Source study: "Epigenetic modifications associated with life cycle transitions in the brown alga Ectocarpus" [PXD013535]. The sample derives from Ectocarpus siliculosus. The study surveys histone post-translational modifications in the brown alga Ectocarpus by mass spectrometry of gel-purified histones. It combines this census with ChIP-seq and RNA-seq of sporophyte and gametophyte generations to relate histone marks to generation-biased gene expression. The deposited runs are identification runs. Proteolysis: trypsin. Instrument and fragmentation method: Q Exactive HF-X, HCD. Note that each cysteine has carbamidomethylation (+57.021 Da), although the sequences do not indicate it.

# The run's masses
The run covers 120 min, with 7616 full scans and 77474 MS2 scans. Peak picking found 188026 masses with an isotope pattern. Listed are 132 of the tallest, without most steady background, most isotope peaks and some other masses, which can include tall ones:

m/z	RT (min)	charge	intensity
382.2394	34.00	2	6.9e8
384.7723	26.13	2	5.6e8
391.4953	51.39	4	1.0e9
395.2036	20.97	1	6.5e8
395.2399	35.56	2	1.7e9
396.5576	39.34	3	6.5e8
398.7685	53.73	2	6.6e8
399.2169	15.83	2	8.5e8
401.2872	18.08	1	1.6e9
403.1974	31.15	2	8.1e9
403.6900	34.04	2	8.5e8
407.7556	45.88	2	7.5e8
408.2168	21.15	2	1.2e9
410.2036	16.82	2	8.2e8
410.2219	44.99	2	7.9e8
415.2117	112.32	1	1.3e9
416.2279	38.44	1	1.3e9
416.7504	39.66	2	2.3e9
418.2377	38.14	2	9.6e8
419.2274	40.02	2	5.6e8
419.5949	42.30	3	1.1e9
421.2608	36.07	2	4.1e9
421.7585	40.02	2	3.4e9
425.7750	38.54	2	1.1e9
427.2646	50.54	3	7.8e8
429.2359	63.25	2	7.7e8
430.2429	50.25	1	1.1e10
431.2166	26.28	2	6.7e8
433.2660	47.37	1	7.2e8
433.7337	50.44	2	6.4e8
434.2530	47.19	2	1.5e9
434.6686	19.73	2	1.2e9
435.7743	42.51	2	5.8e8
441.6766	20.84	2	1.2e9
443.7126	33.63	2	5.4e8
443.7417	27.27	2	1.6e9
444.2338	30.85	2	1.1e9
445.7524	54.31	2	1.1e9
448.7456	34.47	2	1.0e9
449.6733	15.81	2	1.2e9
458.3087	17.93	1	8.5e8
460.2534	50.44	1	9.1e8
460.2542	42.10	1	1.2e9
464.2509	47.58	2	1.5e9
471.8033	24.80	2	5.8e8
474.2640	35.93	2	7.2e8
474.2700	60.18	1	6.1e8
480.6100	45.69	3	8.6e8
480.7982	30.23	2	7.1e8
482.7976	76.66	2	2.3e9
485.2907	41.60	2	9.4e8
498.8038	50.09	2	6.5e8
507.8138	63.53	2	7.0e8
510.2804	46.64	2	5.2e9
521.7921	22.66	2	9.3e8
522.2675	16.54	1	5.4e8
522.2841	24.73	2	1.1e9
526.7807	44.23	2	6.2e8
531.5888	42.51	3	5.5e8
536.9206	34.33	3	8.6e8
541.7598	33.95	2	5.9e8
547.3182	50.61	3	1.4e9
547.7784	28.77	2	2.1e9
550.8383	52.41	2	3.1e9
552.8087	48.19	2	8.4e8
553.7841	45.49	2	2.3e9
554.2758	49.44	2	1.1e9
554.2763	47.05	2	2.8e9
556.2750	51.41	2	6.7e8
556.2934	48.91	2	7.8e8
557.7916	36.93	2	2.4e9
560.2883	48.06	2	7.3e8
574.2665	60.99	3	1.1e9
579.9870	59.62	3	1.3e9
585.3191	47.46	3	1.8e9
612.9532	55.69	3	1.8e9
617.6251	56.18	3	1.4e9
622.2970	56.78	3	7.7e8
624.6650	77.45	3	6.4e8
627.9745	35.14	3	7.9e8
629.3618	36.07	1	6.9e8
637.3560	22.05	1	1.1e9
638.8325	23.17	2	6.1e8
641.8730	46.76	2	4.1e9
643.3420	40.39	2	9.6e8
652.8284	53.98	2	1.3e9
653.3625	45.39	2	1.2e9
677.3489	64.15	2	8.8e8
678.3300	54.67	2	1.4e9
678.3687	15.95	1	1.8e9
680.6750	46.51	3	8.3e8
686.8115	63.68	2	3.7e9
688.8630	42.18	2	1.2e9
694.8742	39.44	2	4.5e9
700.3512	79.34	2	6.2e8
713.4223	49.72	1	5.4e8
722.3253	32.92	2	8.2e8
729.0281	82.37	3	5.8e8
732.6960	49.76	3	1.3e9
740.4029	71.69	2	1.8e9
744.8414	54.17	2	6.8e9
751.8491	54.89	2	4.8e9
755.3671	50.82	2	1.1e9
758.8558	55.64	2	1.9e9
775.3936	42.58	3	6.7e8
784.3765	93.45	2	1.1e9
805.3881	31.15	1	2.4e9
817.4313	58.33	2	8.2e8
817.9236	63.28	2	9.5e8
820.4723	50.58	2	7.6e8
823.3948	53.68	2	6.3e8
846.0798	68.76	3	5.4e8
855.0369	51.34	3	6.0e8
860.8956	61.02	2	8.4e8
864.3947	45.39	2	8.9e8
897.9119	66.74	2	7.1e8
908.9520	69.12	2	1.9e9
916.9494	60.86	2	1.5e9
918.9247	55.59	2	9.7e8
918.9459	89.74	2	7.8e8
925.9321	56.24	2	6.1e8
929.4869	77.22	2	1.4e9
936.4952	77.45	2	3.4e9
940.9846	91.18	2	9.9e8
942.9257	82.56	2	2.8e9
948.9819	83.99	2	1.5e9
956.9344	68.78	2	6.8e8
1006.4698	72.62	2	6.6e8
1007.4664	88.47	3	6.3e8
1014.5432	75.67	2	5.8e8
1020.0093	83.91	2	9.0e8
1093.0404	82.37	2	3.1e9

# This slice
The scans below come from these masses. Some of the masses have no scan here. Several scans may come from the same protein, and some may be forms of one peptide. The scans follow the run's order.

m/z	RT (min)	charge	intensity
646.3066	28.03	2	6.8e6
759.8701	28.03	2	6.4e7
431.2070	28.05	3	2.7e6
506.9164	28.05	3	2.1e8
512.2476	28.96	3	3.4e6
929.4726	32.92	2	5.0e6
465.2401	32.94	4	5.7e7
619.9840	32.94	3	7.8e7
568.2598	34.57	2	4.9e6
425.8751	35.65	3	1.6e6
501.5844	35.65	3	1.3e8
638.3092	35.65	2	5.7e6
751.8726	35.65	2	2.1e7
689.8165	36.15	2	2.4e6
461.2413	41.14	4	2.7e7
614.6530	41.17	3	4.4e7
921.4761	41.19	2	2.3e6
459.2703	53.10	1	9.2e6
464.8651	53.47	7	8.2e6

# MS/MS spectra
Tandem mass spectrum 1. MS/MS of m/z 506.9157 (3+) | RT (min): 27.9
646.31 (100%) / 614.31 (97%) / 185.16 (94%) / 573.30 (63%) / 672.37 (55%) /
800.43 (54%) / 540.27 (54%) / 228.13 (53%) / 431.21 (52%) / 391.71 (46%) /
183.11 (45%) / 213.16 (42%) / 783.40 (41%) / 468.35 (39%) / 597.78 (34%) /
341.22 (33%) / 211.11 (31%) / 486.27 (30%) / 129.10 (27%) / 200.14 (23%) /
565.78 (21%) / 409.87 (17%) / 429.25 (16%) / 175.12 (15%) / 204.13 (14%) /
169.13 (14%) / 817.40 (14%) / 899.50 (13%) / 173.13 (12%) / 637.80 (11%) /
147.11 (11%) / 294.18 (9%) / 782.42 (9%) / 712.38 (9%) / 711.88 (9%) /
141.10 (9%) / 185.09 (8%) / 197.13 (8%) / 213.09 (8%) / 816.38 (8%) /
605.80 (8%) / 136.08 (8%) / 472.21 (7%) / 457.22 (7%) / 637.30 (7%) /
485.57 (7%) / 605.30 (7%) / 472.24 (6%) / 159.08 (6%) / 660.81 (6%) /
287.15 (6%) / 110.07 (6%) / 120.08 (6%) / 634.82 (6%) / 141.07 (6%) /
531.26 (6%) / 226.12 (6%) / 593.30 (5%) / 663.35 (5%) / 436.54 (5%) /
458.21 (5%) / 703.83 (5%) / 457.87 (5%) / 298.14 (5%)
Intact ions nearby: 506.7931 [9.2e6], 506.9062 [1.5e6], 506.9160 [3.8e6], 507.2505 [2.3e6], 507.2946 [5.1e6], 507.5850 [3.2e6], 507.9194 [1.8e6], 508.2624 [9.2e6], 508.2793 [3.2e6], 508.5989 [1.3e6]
Best hit: LNPDGSM[Oxidation]GLEASRR, 90%
From: Voltage dependent anion channel (VDAC, D8LG27)
Fragment assignments: 175.12 is y1+; 200.14 is a2+; 211.11 is b2-NH3+; 228.13 is b2+; 431.21 is y12+++; 531.26 is y10-H2O++; 540.27 is y10++; 565.78 is y11-CH4SO++; 597.78 is y11++; 614.31 is y12-CH4SO++; 637.30 is y12-H2O++; 637.80 is y12-NH3++; 646.31 is y12++
Another precursor seems to contribute: IVQVSGPQGK [z=2] - 147.11 is y1+; 204.13 is y2+; 213.16 is b2+; 341.22 is b3+; 429.25 is y4+; 486.27 is y5+; 573.30 is y6+; 672.37 is y7+; 800.43 is y8+; 899.50 is y9+

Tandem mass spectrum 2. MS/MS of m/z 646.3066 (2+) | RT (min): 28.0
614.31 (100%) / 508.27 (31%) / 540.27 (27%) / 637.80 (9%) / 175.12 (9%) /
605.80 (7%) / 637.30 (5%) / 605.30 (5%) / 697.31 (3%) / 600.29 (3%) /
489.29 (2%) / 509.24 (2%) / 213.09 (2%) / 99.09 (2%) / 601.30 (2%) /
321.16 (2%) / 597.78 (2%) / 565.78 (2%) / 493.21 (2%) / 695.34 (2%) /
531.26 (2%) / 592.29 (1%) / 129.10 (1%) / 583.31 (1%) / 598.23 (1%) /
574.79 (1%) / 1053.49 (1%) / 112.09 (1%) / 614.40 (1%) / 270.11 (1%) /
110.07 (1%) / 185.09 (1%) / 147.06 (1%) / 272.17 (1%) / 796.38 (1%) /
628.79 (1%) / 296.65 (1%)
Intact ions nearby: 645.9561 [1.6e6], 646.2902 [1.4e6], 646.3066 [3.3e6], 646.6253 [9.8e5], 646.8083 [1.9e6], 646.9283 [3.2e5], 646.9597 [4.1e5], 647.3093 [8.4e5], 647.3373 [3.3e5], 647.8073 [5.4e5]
Relative to scan 1, this peptide measures about 227.13 Da lighter. The two peak together, so the shorter may have broken off the longer in the ion source. Recurring here: that scan's y1+, y10++ and y11++.
Best hit: PDGSM[Oxidation]GLEASRR, 85%
From: Voltage dependent anion channel (VDAC, D8LG27)
Fragment assignments: 112.09 is immonium R-NH3; 175.12 is y1+; 185.09 is a2+; 213.09 is b2+; 270.11 is b3+; 489.29 is y4+; 508.27 is y10-CH4SO++; 531.26 is y10-H2O++; 540.27 is y10++; 565.78 is y11-CH4SO++; 597.78 is y11++; 601.30 is y5-NH3+; 614.31 is precursor-CH4SO++; 637.30 is precursor-H2O++; 637.80 is precursor-NH3++

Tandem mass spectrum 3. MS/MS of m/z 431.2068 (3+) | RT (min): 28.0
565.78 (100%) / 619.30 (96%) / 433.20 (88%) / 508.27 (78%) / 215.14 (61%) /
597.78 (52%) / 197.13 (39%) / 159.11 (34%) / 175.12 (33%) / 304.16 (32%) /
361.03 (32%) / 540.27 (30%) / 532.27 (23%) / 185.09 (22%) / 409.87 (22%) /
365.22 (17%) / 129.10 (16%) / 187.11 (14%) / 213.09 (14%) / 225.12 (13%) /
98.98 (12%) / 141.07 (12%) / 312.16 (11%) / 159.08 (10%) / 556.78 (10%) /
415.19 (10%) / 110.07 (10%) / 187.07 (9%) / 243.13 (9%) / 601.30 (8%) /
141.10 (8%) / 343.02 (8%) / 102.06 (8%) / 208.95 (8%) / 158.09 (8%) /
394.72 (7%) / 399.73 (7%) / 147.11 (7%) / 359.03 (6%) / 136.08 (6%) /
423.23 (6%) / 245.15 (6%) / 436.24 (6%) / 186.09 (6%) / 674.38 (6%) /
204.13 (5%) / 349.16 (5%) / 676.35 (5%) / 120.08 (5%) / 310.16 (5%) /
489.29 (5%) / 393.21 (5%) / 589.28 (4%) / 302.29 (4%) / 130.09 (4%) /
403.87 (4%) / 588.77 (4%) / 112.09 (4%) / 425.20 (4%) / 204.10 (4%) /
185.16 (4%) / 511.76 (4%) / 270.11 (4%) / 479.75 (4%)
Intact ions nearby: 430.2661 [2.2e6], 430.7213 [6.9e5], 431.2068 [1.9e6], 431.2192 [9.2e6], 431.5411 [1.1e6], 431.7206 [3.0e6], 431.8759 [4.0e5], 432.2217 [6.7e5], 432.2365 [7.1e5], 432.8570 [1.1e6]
The same neutral mass as scan 2, at another charge and at about the same time. Recurring here: that scan's b2+, b3+, y1+, y4+, y10++ and y11++.
Best hit: PDGSM[Oxidation]GLEASRR, 99%
From: Voltage dependent anion channel (VDAC, D8LG27)
Fragment assignments: 102.06 is immonium E; 112.09 is immonium R-NH3; 158.09 is y1-NH3+; 175.12 is y1+; 185.09 is a2+; 213.09 is b2+; 245.15 is y4++; 270.11 is b3+; 394.72 is y7++; 409.87 is precursor-CH4SO+++; 425.20 is precursor-H2O+++; 479.75 is y9-CH4SO++; 489.29 is y4+; 508.27 is y10-CH4SO++; 511.76 is y9++; 540.27 is y10++; 565.78 is y11-CH4SO++; 588.77 is y11-H2O++; 589.28 is y11-NH3++; 597.78 is y11++; 601.30 is y5-NH3+

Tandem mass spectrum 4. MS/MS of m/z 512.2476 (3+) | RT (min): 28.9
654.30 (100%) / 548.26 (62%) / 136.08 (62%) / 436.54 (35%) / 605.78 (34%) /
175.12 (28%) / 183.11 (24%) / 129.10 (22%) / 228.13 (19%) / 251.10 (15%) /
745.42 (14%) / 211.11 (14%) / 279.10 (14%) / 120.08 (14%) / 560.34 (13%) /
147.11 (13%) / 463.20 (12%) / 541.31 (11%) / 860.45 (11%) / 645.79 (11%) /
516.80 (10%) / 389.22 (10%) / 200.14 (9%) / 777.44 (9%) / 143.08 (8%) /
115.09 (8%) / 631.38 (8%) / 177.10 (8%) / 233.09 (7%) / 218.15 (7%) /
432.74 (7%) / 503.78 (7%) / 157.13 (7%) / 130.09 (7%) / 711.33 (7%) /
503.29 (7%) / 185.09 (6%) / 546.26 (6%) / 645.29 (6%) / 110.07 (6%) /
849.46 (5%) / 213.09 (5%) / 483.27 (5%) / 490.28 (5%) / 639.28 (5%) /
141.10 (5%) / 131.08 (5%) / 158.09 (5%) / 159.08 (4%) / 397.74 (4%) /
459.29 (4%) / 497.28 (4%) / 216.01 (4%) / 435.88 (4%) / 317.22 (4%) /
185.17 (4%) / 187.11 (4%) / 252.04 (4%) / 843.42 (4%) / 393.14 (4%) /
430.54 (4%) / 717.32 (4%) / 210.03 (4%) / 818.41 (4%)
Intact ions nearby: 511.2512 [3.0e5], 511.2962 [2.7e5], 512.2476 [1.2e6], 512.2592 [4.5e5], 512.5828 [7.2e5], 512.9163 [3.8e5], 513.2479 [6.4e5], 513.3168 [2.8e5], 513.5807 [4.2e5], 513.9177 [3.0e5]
Best hit: LNPDGSM[Dioxidation]GLEASRR, 35%
From: Voltage dependent anion channel (VDAC, D8LG27), if the peptide is right
Fragment assignments: 158.09 is y1-NH3+; 175.12 is y1+; 200.14 is a2+; 211.11 is b2-NH3+; 228.13 is b2+; 436.54 is y12+++; 548.26 is y10++; 605.78 is y11++; 645.29 is y12-H2O++; 645.79 is y12-NH3++; 654.30 is y12++; 711.33 is y13++

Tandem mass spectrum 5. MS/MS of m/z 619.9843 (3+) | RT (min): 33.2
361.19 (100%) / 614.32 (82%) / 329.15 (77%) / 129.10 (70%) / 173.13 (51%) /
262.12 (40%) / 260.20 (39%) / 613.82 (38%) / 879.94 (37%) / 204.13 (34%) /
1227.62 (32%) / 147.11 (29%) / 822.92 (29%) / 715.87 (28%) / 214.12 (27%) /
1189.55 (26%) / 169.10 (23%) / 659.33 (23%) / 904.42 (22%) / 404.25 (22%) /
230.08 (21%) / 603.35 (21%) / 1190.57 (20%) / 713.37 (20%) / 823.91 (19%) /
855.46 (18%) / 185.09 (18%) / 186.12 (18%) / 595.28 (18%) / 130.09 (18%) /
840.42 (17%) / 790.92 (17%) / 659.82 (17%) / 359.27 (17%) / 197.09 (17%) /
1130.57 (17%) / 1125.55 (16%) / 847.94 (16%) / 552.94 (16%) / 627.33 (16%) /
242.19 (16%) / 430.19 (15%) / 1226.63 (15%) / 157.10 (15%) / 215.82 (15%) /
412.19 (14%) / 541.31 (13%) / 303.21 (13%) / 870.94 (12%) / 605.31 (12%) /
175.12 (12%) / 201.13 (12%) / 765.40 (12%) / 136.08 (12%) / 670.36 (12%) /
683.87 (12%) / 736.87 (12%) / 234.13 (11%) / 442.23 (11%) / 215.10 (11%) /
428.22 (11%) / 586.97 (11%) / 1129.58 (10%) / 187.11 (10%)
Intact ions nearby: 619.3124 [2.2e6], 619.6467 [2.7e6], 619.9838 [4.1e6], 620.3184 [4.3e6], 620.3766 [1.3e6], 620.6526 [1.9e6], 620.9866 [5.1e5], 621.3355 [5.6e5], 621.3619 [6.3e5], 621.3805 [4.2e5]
Best hit: VNDVLKGEVSM[Oxidation]EHTVGK, 99%
From: Voltage dependent anion channel (VDAC, D8LG27)
Fragment assignments: 129.10 is y1-H2O+; 130.09 is y1-NH3+; 147.11 is y1+; 157.10 is int(VG); 173.13 is int(TV-CO); 186.12 is a2+; 187.11 is y2-NH3+; 197.09 is b2-NH3+; 201.13 is int(TV); 204.13 is y2+; 214.12 is b2+; 215.10 is int(DV); 230.08 is int(ND); 242.19 is int(LK); 303.21 is y3+; 329.15 is b3+; 404.25 is y4+; 428.22 is b4+; 541.31 is b5+; 595.28 is y11++; 614.32 is precursor-NH3+++; 659.33 is b12++; 670.36 is y6+; 683.87 is y13-CH4SO++; 715.87 is y13++; 765.40 is y14++; 790.92 is y15-CH4SO++; 822.92 is y15++; 840.42 is y8-CH4SO+; 847.94 is y16-CH4SO++; 855.46 is b8+; 870.94 is y16-H2O++; 879.94 is y16++; 904.42 is y8+; 1189.55 is y11+

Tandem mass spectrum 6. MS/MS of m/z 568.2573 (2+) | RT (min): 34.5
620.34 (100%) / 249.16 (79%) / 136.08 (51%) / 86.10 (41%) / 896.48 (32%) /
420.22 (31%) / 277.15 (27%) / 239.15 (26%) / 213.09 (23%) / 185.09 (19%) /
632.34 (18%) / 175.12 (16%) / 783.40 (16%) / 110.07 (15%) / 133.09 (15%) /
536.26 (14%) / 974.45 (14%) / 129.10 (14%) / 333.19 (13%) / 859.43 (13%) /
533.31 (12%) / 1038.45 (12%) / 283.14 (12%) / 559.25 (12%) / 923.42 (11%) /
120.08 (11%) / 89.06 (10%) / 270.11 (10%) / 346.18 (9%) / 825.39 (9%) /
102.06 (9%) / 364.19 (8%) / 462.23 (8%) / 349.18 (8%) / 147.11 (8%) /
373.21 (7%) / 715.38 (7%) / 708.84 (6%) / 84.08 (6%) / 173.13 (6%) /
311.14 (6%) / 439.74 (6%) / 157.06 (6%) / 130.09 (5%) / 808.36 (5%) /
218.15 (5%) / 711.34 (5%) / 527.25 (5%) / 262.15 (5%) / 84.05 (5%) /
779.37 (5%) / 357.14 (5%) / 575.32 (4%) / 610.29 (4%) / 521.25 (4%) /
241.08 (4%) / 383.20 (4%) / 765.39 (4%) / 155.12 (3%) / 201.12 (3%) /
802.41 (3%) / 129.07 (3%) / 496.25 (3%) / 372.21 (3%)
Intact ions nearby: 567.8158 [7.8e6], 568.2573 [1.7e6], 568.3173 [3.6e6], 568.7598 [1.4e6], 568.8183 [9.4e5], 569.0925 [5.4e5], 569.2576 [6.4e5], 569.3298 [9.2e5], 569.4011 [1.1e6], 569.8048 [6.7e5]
Against scan 3, this peptide measures about 156.10 Da lighter. The peaks in common include that scan's b2+, b3+ and y1+. Shifted by that mass: that scan's y4+ to 333.19 (y3+ here).
Best hit: PDGSM[Oxidation]GLEASR, 99%
From: Voltage dependent anion channel (VDAC, D8LG27)
Fragment assignments: 84.05 is immonium E-H2O; 86.10 is immonium L/I; 102.06 is immonium E; 175.12 is y1+; 185.09 is a2+; 213.09 is b2+; 262.15 is y2+; 270.11 is b3+; 333.19 is y3+; 357.14 is b4+; 462.23 is y4+; 536.26 is precursor-CH4SO++; 559.25 is precursor-H2O++; 575.32 is y5+; 632.34 is y6+; 715.38 is y7-CH4SO+; 779.37 is y7+; 802.41 is y8-CH4SO+; 859.43 is y9-CH4SO+; 923.42 is y9+; 974.45 is y10-CH4SO+; 1038.45 is y10+

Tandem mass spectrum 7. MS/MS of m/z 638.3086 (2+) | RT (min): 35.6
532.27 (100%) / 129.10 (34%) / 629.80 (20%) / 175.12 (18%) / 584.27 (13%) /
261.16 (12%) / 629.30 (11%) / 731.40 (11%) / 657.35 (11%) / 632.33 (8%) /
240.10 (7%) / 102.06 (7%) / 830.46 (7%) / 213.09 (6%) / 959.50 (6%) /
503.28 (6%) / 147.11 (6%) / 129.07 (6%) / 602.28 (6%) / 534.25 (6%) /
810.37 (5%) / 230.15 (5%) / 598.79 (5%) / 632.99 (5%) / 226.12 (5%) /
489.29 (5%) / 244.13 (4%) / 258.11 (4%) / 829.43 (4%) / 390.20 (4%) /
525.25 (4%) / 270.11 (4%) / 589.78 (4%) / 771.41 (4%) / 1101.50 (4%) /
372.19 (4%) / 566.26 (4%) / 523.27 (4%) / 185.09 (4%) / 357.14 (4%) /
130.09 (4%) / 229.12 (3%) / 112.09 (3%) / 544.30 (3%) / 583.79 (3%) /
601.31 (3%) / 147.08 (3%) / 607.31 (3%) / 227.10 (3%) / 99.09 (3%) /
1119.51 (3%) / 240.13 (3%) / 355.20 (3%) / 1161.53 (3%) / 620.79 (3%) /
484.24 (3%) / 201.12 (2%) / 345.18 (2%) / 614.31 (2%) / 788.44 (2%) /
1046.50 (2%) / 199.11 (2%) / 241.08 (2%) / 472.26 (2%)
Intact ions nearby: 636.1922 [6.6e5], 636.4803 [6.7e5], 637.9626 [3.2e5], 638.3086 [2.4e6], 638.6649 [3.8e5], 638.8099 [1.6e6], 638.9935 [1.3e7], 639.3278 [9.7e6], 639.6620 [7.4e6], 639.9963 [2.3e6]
Against scan 3, this peptide measures about 16.00 Da lighter. Recurring here: that scan's b2+, b3+, y1+ and y4+. Shifted by that mass, divided by the ion's charge: that scan's y10++ to 532.27, y11++ to 589.78.
Best hit: PDGSMGLEASRR, 99%
From: Voltage dependent anion channel (VDAC, D8LG27)
Fragment assignments: 102.06 is immonium E; 112.09 is immonium R-NH3; 175.12 is y1+; 185.09 is a2+; 213.09 is b2+; 270.11 is b3+; 357.14 is b4+; 472.26 is y4-NH3+; 489.29 is y4+; 523.27 is y10-H2O++; 532.27 is y10++; 589.78 is y11++; 601.31 is y5-NH3+; 629.30 is precursor-H2O++; 629.80 is precursor-NH3++; 771.41 is y7-NH3+; 788.44 is y7+; 1046.50 is y10-NH3+; 1101.50 is b11+; 1161.53 is y11-NH3+

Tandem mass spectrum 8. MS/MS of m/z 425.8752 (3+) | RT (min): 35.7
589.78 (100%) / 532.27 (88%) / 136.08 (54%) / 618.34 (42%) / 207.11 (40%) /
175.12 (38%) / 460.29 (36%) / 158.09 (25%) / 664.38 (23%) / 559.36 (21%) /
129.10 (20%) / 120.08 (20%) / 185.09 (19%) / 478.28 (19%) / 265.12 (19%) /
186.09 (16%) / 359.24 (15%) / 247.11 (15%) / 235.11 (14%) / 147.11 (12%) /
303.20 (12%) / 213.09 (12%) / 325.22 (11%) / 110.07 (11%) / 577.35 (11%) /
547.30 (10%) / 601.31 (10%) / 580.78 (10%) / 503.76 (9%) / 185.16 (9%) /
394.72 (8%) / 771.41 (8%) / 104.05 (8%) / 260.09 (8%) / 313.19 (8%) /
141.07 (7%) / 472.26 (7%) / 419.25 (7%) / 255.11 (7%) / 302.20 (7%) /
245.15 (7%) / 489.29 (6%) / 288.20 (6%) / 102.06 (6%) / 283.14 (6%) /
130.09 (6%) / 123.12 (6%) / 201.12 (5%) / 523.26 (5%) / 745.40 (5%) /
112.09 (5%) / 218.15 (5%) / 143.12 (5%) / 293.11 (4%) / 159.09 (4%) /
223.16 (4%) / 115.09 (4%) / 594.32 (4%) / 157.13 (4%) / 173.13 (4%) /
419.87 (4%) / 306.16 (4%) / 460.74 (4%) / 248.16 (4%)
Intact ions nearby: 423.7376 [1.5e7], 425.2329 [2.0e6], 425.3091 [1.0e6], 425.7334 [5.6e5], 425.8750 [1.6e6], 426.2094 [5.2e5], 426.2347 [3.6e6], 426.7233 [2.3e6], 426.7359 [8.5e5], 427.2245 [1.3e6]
Same neutral mass as scan 7, in a different charge state and at about the same time. Recurring here: that scan's b2+, y1+, y4+, y10++ and y11++.
Best hit: PDGSMGLEASRR, 99%
From: Voltage dependent anion channel (VDAC, D8LG27)
Fragment assignments: 102.06 is immonium E; 104.05 is immonium M; 112.09 is immonium R-NH3; 158.09 is y1-NH3+; 175.12 is y1+; 185.09 is a2+; 213.09 is b2+; 245.15 is y4++; 260.09 is int(DGS); 394.72 is y7++; 419.87 is precursor-H2O+++; 472.26 is y4-NH3+; 489.29 is y4+; 503.76 is y9++; 523.26 is y10-H2O++; 532.27 is y10++; 580.78 is y11-H2O++; 589.78 is y11++; 601.31 is y5-NH3+; 771.41 is y7-NH3+

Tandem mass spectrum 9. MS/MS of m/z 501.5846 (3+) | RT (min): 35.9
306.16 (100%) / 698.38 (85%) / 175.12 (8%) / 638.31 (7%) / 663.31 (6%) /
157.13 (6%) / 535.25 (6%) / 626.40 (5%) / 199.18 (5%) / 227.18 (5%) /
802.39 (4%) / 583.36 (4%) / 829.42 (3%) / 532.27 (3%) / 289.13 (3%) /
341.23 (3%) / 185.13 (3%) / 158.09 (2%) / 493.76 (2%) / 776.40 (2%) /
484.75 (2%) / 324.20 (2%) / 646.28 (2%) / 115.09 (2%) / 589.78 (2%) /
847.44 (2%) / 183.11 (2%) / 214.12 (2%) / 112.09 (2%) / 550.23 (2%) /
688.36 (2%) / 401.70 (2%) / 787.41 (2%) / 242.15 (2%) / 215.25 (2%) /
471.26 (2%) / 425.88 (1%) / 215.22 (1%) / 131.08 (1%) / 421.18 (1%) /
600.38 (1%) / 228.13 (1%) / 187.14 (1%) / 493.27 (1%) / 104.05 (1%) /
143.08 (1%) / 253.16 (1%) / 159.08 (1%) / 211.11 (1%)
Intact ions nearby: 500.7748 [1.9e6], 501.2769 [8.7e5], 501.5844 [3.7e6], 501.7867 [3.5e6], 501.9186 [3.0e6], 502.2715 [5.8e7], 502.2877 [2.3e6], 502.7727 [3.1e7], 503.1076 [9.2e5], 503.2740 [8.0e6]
Relative to scan 1, this peptide measures about 15.99 Da lighter. Recurring here: that scan's b2+ and y1+. Moved by the same mass, divided by the ion's charge: scan 1's y10++ to 532.27, y11++ to 589.78, y12++ to 638.31, y12+++ to 425.88.
Best hit: LNPDGSMGLEASRR, 90%
From: Voltage dependent anion channel (VDAC, D8LG27)
Fragment assignments: 104.05 is immonium M; 112.09 is immonium R-NH3; 158.09 is y1-NH3+; 175.12 is y1+; 211.11 is b2-NH3+; 228.13 is b2+; 425.88 is y12+++; 532.27 is y10++; 589.78 is y11++; 638.31 is y12++

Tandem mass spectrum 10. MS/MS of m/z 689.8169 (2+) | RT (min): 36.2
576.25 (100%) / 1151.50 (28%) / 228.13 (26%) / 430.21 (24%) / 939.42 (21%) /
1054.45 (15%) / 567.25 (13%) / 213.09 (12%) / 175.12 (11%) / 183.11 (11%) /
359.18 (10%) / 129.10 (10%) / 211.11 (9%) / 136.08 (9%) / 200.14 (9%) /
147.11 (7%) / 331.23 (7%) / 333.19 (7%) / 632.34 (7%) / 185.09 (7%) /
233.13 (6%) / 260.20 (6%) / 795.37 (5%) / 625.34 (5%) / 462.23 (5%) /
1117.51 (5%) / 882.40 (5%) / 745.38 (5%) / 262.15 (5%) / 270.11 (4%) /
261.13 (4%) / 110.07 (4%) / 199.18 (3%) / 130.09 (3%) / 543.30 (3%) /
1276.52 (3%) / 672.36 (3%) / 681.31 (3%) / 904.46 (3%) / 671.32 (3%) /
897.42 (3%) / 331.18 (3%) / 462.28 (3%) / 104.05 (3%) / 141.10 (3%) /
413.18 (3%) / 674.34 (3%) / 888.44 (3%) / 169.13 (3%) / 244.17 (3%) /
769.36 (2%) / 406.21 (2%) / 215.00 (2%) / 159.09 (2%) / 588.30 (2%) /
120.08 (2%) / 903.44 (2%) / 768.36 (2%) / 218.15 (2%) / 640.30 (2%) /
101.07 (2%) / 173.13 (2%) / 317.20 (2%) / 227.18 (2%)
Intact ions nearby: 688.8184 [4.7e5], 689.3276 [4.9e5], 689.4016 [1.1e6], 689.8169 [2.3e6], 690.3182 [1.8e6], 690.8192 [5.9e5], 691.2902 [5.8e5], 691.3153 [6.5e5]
Compared with scan 9, this peptide measures about 124.11 Da lighter. The peaks in common include that scan's b2+ and y1+. Moved by the same mass, divided by the ion's charge: scan 9's y12++ to 576.25 (y11++ here).
Best hit: LNPDGSM[Dioxidation]GLEASR, 90%
From: Voltage dependent anion channel (VDAC, D8LG27)
Fragment assignments: 104.05 is immonium M; 175.12 is y1+; 185.09 is int(PD-CO); 200.14 is a2+; 211.11 is b2-NH3+; 213.09 is int(PD); 228.13 is b2+; 262.15 is y2+; 270.11 is int(PDG); 333.19 is y3+; 462.23 is y4+; 576.25 is y11++; 632.34 is y6+; 795.37 is y7+; 882.40 is y8+; 939.42 is y9+; 1054.45 is y10+; 1151.50 is y11+

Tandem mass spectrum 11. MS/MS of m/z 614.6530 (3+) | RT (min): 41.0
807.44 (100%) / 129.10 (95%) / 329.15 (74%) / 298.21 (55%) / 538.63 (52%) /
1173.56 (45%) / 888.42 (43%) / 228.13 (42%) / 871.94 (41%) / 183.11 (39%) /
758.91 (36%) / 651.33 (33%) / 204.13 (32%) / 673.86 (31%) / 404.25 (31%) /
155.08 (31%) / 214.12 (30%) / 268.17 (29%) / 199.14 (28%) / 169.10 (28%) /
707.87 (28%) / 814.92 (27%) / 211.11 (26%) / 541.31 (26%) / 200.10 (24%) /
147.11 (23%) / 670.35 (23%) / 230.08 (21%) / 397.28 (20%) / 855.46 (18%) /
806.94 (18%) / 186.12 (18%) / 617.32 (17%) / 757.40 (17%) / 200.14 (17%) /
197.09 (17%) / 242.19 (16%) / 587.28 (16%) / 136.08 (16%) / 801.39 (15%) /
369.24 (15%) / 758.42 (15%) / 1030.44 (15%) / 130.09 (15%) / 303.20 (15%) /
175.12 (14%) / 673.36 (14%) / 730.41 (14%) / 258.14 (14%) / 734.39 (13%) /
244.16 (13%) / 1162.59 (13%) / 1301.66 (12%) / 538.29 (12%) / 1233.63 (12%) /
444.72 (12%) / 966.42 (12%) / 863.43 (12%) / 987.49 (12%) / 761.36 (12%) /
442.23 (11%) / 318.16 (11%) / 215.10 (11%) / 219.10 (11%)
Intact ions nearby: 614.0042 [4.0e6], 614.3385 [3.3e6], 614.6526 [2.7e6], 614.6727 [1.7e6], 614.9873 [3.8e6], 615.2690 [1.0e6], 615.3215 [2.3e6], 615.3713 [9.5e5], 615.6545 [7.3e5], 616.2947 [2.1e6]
Compared with scan 5, the neutral mass is about 15.99 Da lighter. The peaks in common include that scan's b2+, b3+, b8+, y1+, y2+, y3+, y4+ and y6+. Moved by the same mass, divided by the ion's charge: that scan's b12++ to 651.33, y8+ to 888.42, y11+ to 1173.56, y11++ to 587.28, y13++ to 707.87.
Best hit: VNDVLKGEVSMEHTVGK, 99%
From: Voltage dependent anion channel (VDAC, D8LG27)
Fragment assignments: 129.10 is y1-H2O+; 130.09 is y1-NH3+; 147.11 is y1+; 186.12 is a2+; 197.09 is b2-NH3+; 204.13 is y2+; 214.12 is b2+; 215.10 is int(DV); 230.08 is int(ND); 242.19 is int(LK); 258.14 is int(TVG); 303.20 is y3+; 329.15 is b3+; 404.25 is y4+; 442.23 is int(NDVL); 444.72 is y8++; 541.31 is y5+; 587.28 is y11++; 651.33 is b12++; 670.35 is y6+; 707.87 is y13++; 757.40 is y14++; 801.39 is y7+; 814.92 is y15++; 855.46 is b8+; 863.43 is y16-NH3++; 871.94 is y16++; 888.42 is y8+; 987.49 is y9+; 1173.56 is y11+

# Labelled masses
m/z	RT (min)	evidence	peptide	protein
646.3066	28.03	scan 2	PDGSM[Oxidation]GLEASRR	VDAC
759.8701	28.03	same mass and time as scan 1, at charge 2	LNPDGSM[Oxidation]GLEASRR	VDAC
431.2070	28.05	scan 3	PDGSM[Oxidation]GLEASRR	VDAC
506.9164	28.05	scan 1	LNPDGSM[Oxidation]GLEASRR	VDAC
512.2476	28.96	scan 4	LNPDGSM[Dioxidation]GLEASRR (only a guess)	VDAC, if the peptide is right
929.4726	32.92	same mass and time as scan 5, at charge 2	VNDVLKGEVSM[Oxidation]EHTVGK	VDAC
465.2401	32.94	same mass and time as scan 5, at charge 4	VNDVLKGEVSM[Oxidation]EHTVGK	VDAC
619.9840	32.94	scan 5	VNDVLKGEVSM[Oxidation]EHTVGK	VDAC
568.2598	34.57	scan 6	PDGSM[Oxidation]GLEASR	VDAC
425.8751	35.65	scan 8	PDGSMGLEASRR	VDAC
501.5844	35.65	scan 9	LNPDGSMGLEASRR	VDAC
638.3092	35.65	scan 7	PDGSMGLEASRR	VDAC
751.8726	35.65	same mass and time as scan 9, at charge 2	LNPDGSMGLEASRR	VDAC
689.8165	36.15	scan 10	LNPDGSM[Dioxidation]GLEASR	VDAC
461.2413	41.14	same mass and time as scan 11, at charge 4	VNDVLKGEVSMEHTVGK	VDAC
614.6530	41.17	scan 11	VNDVLKGEVSMEHTVGK	VDAC
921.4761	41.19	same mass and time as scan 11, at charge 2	VNDVLKGEVSMEHTVGK	VDAC
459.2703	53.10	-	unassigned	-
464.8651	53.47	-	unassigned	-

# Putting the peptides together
- Scans 1, 2, 3, 5, 6, 7, 8, 9, 10 and 11: 5 peptides of Voltage dependent anion channel (VDAC, D8LG27). These scans cover residues 119-132 and 144-160 of its 320 residues. Scan 4 may belong here too.